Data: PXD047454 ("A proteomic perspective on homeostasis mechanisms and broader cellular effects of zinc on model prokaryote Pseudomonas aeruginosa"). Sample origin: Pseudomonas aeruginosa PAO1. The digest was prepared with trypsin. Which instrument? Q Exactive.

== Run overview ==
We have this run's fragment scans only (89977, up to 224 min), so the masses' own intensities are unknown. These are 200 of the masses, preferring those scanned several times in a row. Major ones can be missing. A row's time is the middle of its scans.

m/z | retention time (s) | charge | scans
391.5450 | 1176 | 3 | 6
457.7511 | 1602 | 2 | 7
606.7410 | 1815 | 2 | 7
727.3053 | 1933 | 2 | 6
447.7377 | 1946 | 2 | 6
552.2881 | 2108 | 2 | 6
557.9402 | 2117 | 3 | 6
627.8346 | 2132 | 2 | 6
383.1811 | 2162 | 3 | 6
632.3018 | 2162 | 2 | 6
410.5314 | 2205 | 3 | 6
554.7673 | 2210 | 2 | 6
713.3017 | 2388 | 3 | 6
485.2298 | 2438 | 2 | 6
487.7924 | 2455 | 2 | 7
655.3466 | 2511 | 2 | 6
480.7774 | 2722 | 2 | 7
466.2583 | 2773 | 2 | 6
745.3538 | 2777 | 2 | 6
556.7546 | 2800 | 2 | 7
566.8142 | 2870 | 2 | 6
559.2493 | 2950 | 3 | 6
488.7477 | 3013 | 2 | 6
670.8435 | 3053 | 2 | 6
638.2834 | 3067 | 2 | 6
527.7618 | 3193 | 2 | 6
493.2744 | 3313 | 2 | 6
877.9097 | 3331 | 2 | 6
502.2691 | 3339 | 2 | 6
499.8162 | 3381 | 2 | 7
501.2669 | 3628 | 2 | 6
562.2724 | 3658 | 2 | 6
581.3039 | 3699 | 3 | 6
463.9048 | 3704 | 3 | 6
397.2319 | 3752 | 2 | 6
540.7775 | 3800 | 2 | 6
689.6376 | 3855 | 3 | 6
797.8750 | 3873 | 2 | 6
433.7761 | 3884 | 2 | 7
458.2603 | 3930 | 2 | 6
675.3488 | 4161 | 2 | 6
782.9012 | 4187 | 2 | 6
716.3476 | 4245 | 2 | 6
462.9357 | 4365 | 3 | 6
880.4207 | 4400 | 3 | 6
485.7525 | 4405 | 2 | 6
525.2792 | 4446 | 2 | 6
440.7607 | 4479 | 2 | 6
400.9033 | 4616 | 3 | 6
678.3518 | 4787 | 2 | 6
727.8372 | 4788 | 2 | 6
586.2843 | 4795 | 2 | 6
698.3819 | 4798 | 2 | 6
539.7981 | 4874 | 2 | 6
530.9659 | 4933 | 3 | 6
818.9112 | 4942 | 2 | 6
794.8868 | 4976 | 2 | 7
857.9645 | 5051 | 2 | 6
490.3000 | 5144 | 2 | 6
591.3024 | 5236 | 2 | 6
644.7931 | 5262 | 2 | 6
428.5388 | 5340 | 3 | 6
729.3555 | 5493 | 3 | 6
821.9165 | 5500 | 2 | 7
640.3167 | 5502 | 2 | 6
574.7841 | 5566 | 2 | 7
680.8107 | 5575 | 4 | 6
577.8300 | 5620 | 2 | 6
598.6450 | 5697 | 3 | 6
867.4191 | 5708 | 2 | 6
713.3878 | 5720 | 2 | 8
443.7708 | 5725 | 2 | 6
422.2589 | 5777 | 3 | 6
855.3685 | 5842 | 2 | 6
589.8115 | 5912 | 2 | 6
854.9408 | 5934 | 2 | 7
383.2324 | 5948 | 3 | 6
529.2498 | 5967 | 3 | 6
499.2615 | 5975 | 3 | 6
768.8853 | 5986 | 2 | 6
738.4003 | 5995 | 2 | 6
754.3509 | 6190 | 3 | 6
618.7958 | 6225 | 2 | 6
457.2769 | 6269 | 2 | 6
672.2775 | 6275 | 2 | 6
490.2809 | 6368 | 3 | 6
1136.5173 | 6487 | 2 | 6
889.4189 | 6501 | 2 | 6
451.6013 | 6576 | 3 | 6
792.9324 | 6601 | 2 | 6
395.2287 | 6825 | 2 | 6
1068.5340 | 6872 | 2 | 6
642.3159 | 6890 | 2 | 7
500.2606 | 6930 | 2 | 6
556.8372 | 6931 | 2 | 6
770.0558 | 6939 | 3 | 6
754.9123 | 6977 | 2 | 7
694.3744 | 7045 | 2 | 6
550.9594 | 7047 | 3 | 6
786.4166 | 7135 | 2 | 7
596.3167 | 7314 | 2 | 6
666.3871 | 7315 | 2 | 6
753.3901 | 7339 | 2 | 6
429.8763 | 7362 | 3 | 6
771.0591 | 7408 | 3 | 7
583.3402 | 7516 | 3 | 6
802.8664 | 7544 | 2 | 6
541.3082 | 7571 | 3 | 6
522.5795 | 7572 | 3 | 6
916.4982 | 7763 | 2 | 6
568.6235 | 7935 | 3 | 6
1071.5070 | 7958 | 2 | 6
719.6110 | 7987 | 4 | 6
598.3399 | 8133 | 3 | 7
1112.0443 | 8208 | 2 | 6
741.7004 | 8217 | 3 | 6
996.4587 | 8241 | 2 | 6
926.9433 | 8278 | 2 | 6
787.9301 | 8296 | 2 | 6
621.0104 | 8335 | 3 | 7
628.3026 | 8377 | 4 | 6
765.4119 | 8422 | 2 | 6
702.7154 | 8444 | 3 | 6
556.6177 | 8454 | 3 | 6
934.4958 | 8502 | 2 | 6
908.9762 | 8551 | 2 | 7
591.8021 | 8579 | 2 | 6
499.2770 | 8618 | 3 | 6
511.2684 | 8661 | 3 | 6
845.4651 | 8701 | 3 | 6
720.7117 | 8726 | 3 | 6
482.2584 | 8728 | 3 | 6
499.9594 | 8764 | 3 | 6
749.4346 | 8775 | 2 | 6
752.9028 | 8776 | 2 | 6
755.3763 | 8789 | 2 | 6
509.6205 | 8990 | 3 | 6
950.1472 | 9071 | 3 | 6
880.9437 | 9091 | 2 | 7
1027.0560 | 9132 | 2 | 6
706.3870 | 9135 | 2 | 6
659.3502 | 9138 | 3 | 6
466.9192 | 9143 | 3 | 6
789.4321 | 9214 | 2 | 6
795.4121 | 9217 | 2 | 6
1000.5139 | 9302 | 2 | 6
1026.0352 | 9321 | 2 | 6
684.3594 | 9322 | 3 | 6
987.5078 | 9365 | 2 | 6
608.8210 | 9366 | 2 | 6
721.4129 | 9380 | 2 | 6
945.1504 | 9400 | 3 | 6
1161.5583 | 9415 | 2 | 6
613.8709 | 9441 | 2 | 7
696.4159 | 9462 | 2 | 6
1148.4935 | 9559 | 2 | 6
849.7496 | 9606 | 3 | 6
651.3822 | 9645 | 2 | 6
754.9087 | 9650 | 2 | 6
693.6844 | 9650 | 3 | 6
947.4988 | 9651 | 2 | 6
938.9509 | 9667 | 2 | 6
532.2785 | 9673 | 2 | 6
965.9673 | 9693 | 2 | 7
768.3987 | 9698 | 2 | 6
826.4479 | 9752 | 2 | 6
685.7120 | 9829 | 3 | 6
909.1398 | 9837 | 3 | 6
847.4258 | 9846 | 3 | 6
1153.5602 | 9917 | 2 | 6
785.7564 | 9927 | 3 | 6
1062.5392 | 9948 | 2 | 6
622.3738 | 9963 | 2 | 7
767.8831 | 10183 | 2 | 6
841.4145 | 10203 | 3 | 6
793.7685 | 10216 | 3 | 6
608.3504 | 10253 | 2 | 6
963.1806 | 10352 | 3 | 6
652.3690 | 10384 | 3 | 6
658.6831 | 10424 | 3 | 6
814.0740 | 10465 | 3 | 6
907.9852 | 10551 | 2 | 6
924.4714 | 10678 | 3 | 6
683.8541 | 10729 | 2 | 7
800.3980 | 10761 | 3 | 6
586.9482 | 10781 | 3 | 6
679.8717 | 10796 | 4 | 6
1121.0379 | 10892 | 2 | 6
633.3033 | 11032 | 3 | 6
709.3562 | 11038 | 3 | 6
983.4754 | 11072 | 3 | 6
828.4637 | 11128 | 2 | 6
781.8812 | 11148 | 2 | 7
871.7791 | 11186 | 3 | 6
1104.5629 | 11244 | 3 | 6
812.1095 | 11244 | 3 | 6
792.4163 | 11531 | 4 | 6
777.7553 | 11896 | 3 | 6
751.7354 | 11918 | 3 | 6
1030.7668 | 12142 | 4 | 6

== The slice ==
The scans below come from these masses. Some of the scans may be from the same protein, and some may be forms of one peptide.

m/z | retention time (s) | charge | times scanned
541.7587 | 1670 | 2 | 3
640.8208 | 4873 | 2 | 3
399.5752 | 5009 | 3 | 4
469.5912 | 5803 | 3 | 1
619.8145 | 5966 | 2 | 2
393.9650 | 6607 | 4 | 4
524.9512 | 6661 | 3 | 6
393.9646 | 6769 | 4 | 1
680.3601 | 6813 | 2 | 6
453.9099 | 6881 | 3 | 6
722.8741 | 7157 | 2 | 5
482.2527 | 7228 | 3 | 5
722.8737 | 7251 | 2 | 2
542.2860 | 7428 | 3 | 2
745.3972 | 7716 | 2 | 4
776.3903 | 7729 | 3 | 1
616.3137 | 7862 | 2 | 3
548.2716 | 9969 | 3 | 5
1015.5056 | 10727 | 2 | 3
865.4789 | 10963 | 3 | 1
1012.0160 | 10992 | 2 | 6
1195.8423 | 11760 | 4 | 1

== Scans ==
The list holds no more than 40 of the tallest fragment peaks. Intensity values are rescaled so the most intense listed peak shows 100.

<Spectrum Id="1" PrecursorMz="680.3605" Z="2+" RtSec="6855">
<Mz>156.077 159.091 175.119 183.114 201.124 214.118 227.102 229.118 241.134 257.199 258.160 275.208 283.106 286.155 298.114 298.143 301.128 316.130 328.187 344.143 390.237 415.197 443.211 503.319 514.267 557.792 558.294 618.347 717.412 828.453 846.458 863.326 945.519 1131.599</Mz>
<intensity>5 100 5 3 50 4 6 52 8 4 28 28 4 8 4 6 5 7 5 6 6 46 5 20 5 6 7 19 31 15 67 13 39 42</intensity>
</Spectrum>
Interpreted peaks: y2 (275.208), y3 (390.237), y4 (503.319), y5 (618.347), y6 (717.412), y7 (846.458), y8 (945.519), y9 (1131.599), b2 (229.118), b3 (415.197), b4 (514.267), y2-H2O (257.199), y7-H2O (828.453), y9-NH3 2+ (557.792), a2 (201.124), WV-CO internal (258.160), WV internal (286.155), EW internal (316.130), VEV internal (328.187), EVD internal (344.143), VEVD internal (443.211), imm(W) (159.091), y9-NH3 2+ iso1 (558.294)
Peptide candidates: {"VEWVEVDLDKK": 0.99}

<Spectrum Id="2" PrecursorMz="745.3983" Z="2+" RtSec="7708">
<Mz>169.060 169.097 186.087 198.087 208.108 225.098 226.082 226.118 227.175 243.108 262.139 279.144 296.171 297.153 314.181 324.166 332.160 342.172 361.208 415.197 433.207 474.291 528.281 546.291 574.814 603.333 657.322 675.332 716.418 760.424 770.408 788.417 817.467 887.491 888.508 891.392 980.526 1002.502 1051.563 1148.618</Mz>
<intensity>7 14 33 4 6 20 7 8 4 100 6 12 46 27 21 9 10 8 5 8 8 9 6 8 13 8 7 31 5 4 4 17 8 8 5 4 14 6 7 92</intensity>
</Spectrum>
Interpreted peaks: y2 (262.139), y3 (361.208), y4 (474.291), y5 (603.333), y6 (716.418), y7 (817.467), y8 (980.526), y9 (1051.563), y10 (1148.618), y10 2+ (574.814), b2 (186.087), b3 (243.108), b4 (342.172), b2-NH3 (169.060), b3-H2O (225.098), b3-NH3 (226.082), b4-H2O (324.166), a4 (314.181), PA internal (169.097), PAY internal (332.160), PAYT internal (433.207), PAYTL internal (546.291), PAYTLE internal (675.332)
Peptide candidates: {"ANGVPAYTLEIVDK": 0.99}

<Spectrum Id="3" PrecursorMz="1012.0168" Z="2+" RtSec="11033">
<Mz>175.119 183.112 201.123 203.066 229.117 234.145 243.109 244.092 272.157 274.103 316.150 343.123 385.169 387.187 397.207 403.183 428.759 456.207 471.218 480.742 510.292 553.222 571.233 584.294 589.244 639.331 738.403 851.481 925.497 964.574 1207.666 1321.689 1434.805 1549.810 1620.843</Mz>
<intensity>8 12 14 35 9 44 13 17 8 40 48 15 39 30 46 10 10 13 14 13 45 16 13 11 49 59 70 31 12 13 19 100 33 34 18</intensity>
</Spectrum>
Interpreted peaks: y2 (234.145), y3 (397.207), y4 (510.292), y5 (639.331), y6 (738.403), y7 (851.481), y8 (964.574), y10 (1207.666), y11 (1321.689), y12 (1434.805), y13 (1549.810), y14 (1620.843), b2 (203.066), b3 (316.150), b4 (403.183), b6 (589.244), b4-H2O (385.169), b5-H2O (456.207), b6-H2O (571.233), LS-H2O internal (183.112), LS internal (201.123), DL internal (229.117), NE internal (244.092), SAD internal (274.103), DLSA internal (387.187), INEN internal (471.218)
Peptide candidates: {"SDLSADINENLIVELYSK": 0.99}

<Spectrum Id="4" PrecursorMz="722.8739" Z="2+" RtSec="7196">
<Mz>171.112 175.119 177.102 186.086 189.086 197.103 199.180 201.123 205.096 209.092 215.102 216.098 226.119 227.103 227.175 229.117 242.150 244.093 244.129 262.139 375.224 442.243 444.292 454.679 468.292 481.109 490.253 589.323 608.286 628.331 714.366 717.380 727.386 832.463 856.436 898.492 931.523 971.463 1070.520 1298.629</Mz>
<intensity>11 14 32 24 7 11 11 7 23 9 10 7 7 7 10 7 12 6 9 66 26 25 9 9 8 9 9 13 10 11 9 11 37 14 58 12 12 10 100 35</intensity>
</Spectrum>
Interpreted peaks: y2 (262.139), y3 (375.224), y4 (490.253), y5 (589.323), b4 (442.243), b5 (628.331), b6 (727.386), b7 (856.436), b9 (1070.520), b11 (1298.629), y2-H2O (244.129), b2-NH3 (197.103), p-NH3 2+ (714.366), VE-CO internal (201.123), VD internal (215.102), VE internal (229.117)
Peptide candidates: {"GRVEWVEVDLDK": 0.99}

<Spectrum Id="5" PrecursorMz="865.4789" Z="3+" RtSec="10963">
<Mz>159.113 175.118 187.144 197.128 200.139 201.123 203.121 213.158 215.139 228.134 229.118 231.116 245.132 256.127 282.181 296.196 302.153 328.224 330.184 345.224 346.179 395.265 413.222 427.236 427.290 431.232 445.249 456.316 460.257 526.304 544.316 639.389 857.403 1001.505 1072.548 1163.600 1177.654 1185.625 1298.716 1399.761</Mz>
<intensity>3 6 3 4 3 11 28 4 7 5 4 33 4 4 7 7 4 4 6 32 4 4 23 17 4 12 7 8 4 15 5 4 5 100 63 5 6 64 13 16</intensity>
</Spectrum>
Interpreted peaks: nothing assigned
Peptide candidates: unassigned
Seems to contain ions of: MVVTLIAPIAMEDGLR (2+, m/z 864.97): y1 (175.118), b2 (231.116), b3 (330.184), y3 (345.224), b4 (431.232), b5 (544.316), y9 (1001.505), y10 (1072.548), y11 (1185.625), y12 (1298.716), y13 (1399.761)

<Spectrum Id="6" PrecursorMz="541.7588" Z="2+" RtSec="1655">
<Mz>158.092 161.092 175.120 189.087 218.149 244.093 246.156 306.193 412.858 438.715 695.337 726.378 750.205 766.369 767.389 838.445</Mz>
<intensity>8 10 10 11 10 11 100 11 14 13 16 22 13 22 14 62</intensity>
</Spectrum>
Interpreted peaks: y2 (218.149), y6 (695.337), y7 (766.369), b2 (189.087), y8-H2O 2+ (438.715), a2 (161.092)
Peptide candidates: {"TSQASFDQAK": 0.90}

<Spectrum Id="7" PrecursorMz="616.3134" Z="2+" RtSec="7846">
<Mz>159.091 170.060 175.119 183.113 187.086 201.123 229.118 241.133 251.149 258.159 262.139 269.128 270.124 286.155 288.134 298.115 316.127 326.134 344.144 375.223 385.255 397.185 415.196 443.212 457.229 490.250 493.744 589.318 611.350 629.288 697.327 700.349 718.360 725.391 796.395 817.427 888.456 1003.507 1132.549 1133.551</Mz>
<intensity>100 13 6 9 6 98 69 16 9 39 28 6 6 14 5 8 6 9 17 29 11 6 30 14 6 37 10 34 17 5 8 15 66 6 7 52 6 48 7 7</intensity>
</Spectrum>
Relative to scan 1, the neutral mass is about 128.09 Da lighter. The peaks in common include that scan's b2 and b3. Moved by the same mass: scan 1's y3 to 262.139 (y2 here), y4 to 375.223 (y3 here), y5 to 490.250 (y4 here), y6 to 589.318 (y5 here), y7 to 718.360 (y6 here).
Interpreted peaks: y2 (262.139), y3 (375.223), y4 (490.250), y5 (589.318), y6 (718.360), y7 (817.427), y8 (1003.507), y9 (1132.549), b2 (229.118), b3 (415.196), y5-H2O 2+ (286.155), y6-H2O (700.349), y8-NH3 2+ (493.744), b3-H2O (397.185), a2 (201.123), EW-CO internal (288.134), EW-H2O internal (298.115), EW internal (316.127), EVD-H2O internal (326.134), EVD internal (344.144), VEVD internal (443.212), EVDL internal (457.229), imm(W) (159.091), y9 iso1 (1133.551)
Peptide candidates: {"VEWVEVDLDK": 0.99}
Further peaks fit a co-eluting peptide: HLPDYAVYYNPEPLR (3+, m/z 616.31): y1 (175.119), b2 (251.149), y3 (385.255), y5 (611.350), b6 (697.327), y6 (725.391), b7 (796.395), y7 (888.456)

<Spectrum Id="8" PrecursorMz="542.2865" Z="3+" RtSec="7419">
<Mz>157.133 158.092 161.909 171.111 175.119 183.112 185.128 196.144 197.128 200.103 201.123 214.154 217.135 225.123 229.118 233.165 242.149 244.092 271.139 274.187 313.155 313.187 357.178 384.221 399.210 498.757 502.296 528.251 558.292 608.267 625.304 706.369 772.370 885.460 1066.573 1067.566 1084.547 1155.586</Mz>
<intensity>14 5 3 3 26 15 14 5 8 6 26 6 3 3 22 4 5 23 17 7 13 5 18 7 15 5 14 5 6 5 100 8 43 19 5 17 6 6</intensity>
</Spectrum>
Interpreted peaks: y1 (175.119), y3 (399.210), y4 (528.251), y5 (625.304), y5 2+ (313.155), y6 (772.370), y7 (885.460), y9 (1084.547), y10 (1155.586), b2 (229.118), b3 (357.178), y1-NH3 (158.092), a2 (201.123), IA-CO internal (157.133), IA internal (185.128), AQ internal (200.103), QI-CO internal (214.154), QI internal (242.149), DQ internal (244.092), AAQ internal (271.139), QIA internal (313.187), QIAA internal (384.221)
Peptide candidates: {"LDQIAAQLFPEHSR": 0.99}

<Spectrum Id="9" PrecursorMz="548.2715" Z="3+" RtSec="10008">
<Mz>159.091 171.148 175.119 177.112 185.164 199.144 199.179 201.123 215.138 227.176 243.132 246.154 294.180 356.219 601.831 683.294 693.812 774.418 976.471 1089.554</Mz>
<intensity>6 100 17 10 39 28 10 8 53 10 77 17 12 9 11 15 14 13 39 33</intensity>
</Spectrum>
Interpreted peaks: nothing assigned
Peptide candidates: unidentified

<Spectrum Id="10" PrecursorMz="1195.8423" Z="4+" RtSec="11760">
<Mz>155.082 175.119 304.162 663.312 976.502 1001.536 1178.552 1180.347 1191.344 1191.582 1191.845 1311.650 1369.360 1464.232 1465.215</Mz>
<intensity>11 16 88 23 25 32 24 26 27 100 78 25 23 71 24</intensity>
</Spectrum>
Interpreted peaks: nothing assigned
Peptide candidates: unassigned

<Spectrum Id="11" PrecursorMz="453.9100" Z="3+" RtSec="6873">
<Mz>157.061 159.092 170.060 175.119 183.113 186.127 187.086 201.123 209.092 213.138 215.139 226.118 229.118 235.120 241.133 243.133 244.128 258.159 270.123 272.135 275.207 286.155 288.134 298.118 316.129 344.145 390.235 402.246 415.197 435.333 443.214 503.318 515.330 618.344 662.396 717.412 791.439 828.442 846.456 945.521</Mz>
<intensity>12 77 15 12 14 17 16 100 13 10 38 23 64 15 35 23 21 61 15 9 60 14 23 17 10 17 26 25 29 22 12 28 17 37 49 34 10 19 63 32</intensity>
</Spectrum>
The same neutral mass as scan 1, at another charge and at about the same time. Shared peaks include that scan's b3, y2, y3, y4, y5, y6, y7 and y8.
Interpreted peaks: y2 (275.207), y3 (390.235), y4 (503.318), y5 (618.344), y6 (717.412), y7 (846.456), y8 (945.521), b2 (229.118), b3 (415.197), y7-H2O (828.442), a2 (201.123), DK internal (244.128), WV-CO internal (258.159), WV internal (286.155), EW-CO internal (288.134), EW-H2O internal (298.118), EW internal (316.129), EVD internal (344.145), VEVD internal (443.214), imm(W) (159.092)
Peptide candidates: {"VEWVEVDLDKK": 0.99}

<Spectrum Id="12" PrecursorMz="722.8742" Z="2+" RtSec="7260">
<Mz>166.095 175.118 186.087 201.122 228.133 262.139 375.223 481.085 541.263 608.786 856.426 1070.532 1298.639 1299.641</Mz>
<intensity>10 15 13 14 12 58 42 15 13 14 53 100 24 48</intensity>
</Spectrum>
Same precursor as scan 4. Recurring here: that scan's b7, b9, b11, y2 and y3.
Interpreted peaks: y2 (262.139), y3 (375.223), b7 (856.426), b9 (1070.532), b11 (1298.639)
Peptide candidates: {"GRVEWVEVDLDK": 0.90}

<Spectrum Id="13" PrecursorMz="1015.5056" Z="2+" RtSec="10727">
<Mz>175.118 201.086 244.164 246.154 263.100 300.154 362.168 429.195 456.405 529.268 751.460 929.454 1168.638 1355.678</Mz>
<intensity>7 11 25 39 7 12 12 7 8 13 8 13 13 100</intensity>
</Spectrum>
Interpreted peaks: y1 (175.118), y2 (246.154), y5 (529.268), y9 (929.454), y13 (1355.678), b2 (201.086), b3 (300.154), FD internal (263.100), VFD internal (362.168), EVAE internal (429.195)
Peptide candidates: {"EAVFDLPTEVAESLPADAR": 0.90}

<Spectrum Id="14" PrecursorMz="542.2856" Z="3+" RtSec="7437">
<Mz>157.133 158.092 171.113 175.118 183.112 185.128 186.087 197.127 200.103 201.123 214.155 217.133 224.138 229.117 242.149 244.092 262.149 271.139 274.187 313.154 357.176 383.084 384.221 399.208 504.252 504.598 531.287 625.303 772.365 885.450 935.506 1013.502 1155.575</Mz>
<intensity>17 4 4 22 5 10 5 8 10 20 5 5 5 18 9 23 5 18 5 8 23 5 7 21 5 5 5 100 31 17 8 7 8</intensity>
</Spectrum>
The same precursor as scan 8 and at about the same time. Shared peaks include that scan's b3, y1, y3, y5, y5 2+, y6, y7 and y10.
Interpreted peaks: y1 (175.118), y2 (262.149), y3 (399.208), y5 (625.303), y5 2+ (313.154), y6 (772.365), y7 (885.450), y8 (1013.502), y10 (1155.575), b2 (229.117), b3 (357.176), y1-NH3 (158.092), a2 (201.123), IA-CO internal (157.133), IA internal (185.128), AQ internal (200.103), QI-CO internal (214.155), QI internal (242.149), DQ internal (244.092), AAQ internal (271.139), QIAA internal (384.221)
Peptide candidates: {"LDQIAAQLFPEHSR": 0.99}

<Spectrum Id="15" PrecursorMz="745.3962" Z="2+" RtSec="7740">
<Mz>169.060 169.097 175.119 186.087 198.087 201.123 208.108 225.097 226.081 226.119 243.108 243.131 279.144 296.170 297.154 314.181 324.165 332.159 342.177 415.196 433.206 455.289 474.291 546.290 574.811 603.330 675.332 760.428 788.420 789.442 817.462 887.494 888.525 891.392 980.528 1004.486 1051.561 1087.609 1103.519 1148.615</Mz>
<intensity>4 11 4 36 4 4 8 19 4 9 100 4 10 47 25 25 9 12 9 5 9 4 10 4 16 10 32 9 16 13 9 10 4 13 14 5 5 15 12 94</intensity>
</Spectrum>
The same precursor as scan 2. Shared peaks include that scan's b4, y4, y5, y7, y8, y9, y10 and y10 2+.
Interpreted peaks: y4 (474.291), y5 (603.330), y7 (817.462), y8 (980.528), y9 (1051.561), y10 (1148.615), y10 2+ (574.811), b2 (186.087), b3 (243.108), b4 (342.177), b2-NH3 (169.060), b3-H2O (225.097), b3-NH3 (226.081), b4-H2O (324.165), a4 (314.181), PA internal (169.097), PAY internal (332.159), PAYT internal (433.206), PAYTL internal (546.290), PAYTLE internal (675.332)
Peptide candidates: {"ANGVPAYTLEIVDK": 0.99}

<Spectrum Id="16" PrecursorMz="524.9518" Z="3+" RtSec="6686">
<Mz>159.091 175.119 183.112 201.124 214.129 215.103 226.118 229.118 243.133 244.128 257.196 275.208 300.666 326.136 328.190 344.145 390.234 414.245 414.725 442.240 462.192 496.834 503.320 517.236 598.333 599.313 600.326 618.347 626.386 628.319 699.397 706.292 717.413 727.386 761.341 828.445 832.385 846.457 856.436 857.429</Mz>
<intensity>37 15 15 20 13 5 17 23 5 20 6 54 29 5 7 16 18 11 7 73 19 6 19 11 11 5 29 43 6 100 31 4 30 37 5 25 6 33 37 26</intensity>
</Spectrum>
Compared with scan 12, the neutral mass is about 128.10 Da heavier. Shared peaks include scan 12's b7. Moved by the same mass: scan 12's y2 to 390.234 (y3 here), y3 to 503.320 (y4 here).
Interpreted peaks: y2 (275.208), y3 (390.234), y4 (503.320), y5 (618.347), y6 (717.413), y7 (846.457), b2 (214.129), b4 (442.240), b5 (628.319), b6 (727.386), b7 (856.436), y2-H2O (257.196), y6-H2O (699.397), y7-H2O (828.445), y7-H2O 2+ (414.725), a4 (414.245), a5 (600.326), VE-CO internal (201.124), VD internal (215.103), VE internal (229.118), DK internal (244.128), EVD-H2O internal (326.136), EVD internal (344.145), imm(W) (159.091)
Peptide candidates: {"GRVEWVEVDLDKK": 0.99}

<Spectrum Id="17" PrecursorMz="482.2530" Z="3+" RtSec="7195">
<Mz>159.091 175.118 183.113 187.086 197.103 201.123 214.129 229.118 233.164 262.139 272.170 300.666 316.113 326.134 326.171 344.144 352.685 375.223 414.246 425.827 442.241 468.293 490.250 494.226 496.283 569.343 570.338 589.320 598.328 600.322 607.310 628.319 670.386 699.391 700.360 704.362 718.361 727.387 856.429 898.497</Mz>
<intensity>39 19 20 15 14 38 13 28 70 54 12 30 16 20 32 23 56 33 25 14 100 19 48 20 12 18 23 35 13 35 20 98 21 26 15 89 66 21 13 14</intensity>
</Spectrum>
Same neutral mass as scan 12, at another charge. Shared peaks include that scan's b7, y2 and y3.
Interpreted peaks: y2 (262.139), y3 (375.223), y4 (490.250), y5 (589.320), y6 (718.361), b2 (214.129), b4 (442.241), b5 (628.319), b6 (727.387), b7 (856.429), y10-H2O 2+ (607.310), b2-NH3 (197.103), a4 (414.246), a5 (600.322), a6 (699.391), VE-CO internal (201.123), VE internal (229.118), EVD-H2O internal (326.134), EVD internal (344.144), imm(W) (159.091)
Peptide candidates: {"GRVEWVEVDLDK": 0.99}

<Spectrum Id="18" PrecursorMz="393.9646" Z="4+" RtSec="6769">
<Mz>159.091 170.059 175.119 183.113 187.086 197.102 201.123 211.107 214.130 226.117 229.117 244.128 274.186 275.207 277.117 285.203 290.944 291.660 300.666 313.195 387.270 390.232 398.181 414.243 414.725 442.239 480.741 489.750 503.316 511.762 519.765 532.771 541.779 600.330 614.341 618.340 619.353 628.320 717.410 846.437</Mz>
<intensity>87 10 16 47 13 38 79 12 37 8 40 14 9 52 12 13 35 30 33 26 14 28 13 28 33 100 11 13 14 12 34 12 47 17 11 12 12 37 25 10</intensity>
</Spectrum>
Same neutral mass as scan 16, at another charge. Recurring here: that scan's b2, b4, b5, y2, y3, y4, y5 and y6.
Interpreted peaks: y2 (275.207), y3 (390.232), y4 (503.316), y5 (618.340), y6 (717.410), b2 (214.130), b3 (313.195), b4 (442.239), b5 (628.320), y5-H2O (600.330), y5-H2O 2+ (300.666), y7-H2O 2+ (414.725), b2-NH3 (197.102), a3 (285.203), a4 (414.243), VE-CO internal (201.123), VE-H2O internal (211.107), VE internal (229.117), DK internal (244.128), imm(W) (159.091)
Peptide candidates: {"GRVEWVEVDLDKK": 0.99}

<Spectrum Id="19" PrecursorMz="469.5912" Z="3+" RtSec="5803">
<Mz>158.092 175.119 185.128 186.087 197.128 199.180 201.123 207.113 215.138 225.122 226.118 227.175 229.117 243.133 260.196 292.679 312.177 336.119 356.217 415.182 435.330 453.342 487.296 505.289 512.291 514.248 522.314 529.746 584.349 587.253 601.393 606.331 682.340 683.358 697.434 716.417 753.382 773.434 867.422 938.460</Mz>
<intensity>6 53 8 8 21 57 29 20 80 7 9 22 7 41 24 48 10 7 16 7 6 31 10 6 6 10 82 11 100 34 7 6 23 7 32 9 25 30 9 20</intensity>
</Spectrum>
Interpreted peaks: y1 (175.119), y2 (312.177), y4 (522.314), y5 (682.340), y6 (753.382), y7 (867.422), y8 (938.460), b2 (227.175), b3 (356.217), y1-NH3 (158.092), y4-NH3 (505.289), a2 (199.180)
Peptide candidates: {"LLEIANAC(+57.02)PIHR": 0.99}
Further peaks fit a co-eluting peptide: YGDLEVLK (2+, m/z 468.76): y2 (260.196), b3 (336.119), y5 (601.393), y6 (716.417), y7 (773.434)

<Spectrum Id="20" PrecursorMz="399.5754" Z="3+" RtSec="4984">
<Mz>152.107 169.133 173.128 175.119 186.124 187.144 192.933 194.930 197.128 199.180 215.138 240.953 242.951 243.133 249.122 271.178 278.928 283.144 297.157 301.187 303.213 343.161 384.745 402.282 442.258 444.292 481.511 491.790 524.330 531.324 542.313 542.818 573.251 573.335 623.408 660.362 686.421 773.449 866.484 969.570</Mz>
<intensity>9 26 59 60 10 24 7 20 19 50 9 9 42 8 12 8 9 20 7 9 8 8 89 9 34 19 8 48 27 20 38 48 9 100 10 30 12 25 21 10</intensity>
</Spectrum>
Interpreted peaks: y1 (175.119), y4 2+ (271.178), y7 2+ (384.745), y8 2+ (442.258), y9 2+ (491.790), y10 2+ (542.313), b2 (215.138), y4-NH3 (524.330), y8-NH3 (866.484), b2-H2O (197.128), a2 (187.144), VDGA internal (343.161), y10 2+ iso1 (542.818)
Peptide candidates: {"LTVDGAVLRPR": 0.99}
Further peaks fit a co-eluting peptide: YFEGKPVIEEVKR (4+, m/z 399.22): y2 (303.213), y3 (402.282), y4 (531.324), y5 (660.362), y6 (773.449), y8 (969.570)

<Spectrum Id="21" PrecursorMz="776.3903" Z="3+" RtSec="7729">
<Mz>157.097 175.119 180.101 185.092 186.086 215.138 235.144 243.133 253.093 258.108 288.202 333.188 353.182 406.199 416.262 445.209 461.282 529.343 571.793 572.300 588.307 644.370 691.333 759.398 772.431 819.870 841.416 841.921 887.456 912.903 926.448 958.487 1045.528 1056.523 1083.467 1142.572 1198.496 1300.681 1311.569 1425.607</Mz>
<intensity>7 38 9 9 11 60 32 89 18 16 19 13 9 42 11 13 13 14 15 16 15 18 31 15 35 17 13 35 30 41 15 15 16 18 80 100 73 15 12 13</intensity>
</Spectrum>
Interpreted peaks: y1 (175.119), y3 (416.262), y4 (529.343), y5 (644.370), y6 (759.398), y7 (887.456), y8 (958.487), y9 (1045.528), y10 (1142.572), y10 2+ (571.793), b2 (186.086), PFAE internal (445.209), y10 2+ iso1 (572.300)
Peptide candidates: {"ANQGKPFAELEPSAQDDILQR": 0.98}
Further peaks fit a co-eluting peptide: LEYVGEAAANLDGGYDDDKTGR (3+, m/z 777.02): b2 (243.133), y3 (333.188), b3 (406.199), y4 (461.282), y6 (691.333), y10 (1083.467), y11 (1198.496), y12 (1311.569)

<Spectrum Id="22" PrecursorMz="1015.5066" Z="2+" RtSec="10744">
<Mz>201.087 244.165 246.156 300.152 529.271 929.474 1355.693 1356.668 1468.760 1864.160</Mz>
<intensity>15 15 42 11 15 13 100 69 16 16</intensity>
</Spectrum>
The same precursor as scan 13 and at about the same time. Shared peaks include that scan's b2, b3, y2, y5, y9 and y13.
Interpreted peaks: y2 (246.156), y5 (529.271), y9 (929.474), y13 (1355.693), y14 (1468.760), b2 (201.087), b3 (300.152)
Peptide candidates: {"EAVFDLPTEVAESLPADAR": 0.90}

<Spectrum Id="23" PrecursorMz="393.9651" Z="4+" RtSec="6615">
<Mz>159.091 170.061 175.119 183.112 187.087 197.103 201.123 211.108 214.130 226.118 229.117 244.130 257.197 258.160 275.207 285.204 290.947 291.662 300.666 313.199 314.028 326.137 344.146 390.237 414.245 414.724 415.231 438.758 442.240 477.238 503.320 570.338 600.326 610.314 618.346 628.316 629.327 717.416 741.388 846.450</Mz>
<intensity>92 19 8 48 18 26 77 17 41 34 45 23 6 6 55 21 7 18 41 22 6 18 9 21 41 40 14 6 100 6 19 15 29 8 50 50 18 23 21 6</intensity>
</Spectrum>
The same precursor as scan 18, but 3 min earlier. The peaks in common include that scan's b3, b4, b5, y2, y3, y4, y5 and y6.
Interpreted peaks: y2 (275.207), y3 (390.237), y4 (503.320), y5 (618.346), y6 (717.416), y7 (846.450), b2 (214.130), b3 (313.199), b4 (442.240), b5 (628.316), y2-H2O (257.197), y7-H2O 2+ (414.724), b2-NH3 (197.103), b5-H2O (610.314), a3 (285.204), a4 (414.245), a5 (600.326), VE-CO internal (201.123), VE-H2O internal (211.108), VE internal (229.117), DK internal (244.130), EVD-H2O internal (326.137), EVD internal (344.146), imm(W) (159.091)
Peptide candidates: {"GRVEWVEVDLDKK": 0.99}

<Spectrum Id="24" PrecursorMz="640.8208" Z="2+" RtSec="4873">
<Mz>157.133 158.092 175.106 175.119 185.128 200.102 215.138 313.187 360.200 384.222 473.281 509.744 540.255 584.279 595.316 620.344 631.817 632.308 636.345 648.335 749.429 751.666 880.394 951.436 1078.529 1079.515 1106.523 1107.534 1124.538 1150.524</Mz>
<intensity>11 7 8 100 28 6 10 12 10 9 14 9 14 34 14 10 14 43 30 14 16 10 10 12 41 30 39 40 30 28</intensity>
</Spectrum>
Interpreted peaks: y1 (175.119), y3 (360.200), y10 2+ (584.279), b2 (185.128), b3 (313.187), b4 (384.222), b6 (648.335), b10 (1106.523), y1-NH3 (158.092), y7-NH3 (880.394), y8-NH3 (951.436), y9-NH3 2+ (540.255), y10-NH3 (1150.524), a2 (157.133), a10 (1078.529), p-H2O 2+ (631.817), p-NH3 2+ (632.308), AQ internal (200.102), b10 iso1 (1107.534)
Peptide candidates: {"IAQALELC(+57.02)GQR with a sodium ion in place of a proton (+21.982 Da); the site is not settled": 0.90}

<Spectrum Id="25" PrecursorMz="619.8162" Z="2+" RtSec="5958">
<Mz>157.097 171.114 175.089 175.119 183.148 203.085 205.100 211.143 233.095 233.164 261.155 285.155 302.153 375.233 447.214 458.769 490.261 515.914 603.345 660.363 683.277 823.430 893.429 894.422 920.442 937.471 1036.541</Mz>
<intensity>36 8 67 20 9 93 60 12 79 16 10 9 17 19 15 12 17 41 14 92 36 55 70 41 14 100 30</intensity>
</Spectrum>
Interpreted peaks: y1 (175.119), y3 (375.233), y4 (490.261), y5 (603.345), y6 (660.363), y7 (823.430), y8 (937.471), y9 (1036.541), b2 (203.085), b3 (302.153), y8-NH3 (920.442), a2 (175.089), AV internal (171.114), AVN internal (285.155)
Peptide candidates: {"MAVNYGLDTVR": 0.99}

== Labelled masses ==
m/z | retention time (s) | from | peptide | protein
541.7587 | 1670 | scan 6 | TSQASFDQAK | Probable Resistance-Nodulation-Cell Division (RND) efflux membrane fusion protein (Q9I6X5)
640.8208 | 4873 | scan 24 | IAQALELC(+57.02)GQR and a sodium ion in place of a proton (+21.982 Da), position not fixed by the fragments | rpsD
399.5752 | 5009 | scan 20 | LTVDGAVLRPR | rluD
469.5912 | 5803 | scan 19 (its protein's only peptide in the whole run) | LLEIANAC(+57.02)PIHR | Peroxiredoxin (Q9I4D5) (rests on one peptide)
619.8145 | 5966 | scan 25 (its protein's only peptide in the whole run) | MAVNYGLDTVR | MaoC-like domain-containing protein (Q9HX12) (rests on one peptide)
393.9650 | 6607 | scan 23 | GRVEWVEVDLDKK | rpsD
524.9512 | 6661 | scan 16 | GRVEWVEVDLDKK | rpsD
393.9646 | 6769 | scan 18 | GRVEWVEVDLDKK | rpsD
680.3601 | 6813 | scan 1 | VEWVEVDLDKK | rpsD
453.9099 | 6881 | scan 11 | VEWVEVDLDKK | rpsD
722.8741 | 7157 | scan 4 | GRVEWVEVDLDK | rpsD
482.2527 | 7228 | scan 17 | GRVEWVEVDLDK | rpsD
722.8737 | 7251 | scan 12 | GRVEWVEVDLDK | rpsD
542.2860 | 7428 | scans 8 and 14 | LDQIAAQLFPEHSR | rluD
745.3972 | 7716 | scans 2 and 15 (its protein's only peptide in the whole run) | ANGVPAYTLEIVDK | DUF1161 domain-containing protein (Q9I793) (rests on one peptide)
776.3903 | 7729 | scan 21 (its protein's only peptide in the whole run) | ANQGKPFAELEPSAQDDILQR | Gluconate 2-dehydrogenase subunit 3 family protein (Q9I1K9) (rests on one peptide)
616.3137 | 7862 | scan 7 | VEWVEVDLDK | rpsD
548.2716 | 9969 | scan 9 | unlabelled | -
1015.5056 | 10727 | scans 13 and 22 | EAVFDLPTEVAESLPADAR | Probable Resistance-Nodulation-Cell Division (RND) efflux membrane fusion protein (Q9I6X5)
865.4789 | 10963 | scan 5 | unlabelled | -
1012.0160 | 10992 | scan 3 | SDLSADINENLIVELYSK | rpsD
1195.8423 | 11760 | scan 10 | unlabelled | -

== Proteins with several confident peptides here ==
- Scans 1, 3, 4, 7, 11, 12, 16, 17, 18, 23 and 24: 6 peptides of Small ribosomal subunit protein uS4 (rpsD, O52759). These scans cover residues 155-178 and 189-206 of its 206 residues.
- Scans 6, 13 and 22: 2 peptides of Probable Resistance-Nodulation-Cell Division (RND) efflux membrane fusion protein (PA0157, Q9I6X5). These scans cover residues 143-152 and 202-220 of its 356 residues.
- Scans 8, 14 and 20: 2 peptides of Ribosomal large subunit pseudouridine synthase D (rluD, P33640). These scans cover residues 20-33 and 45-55 of its 320 residues.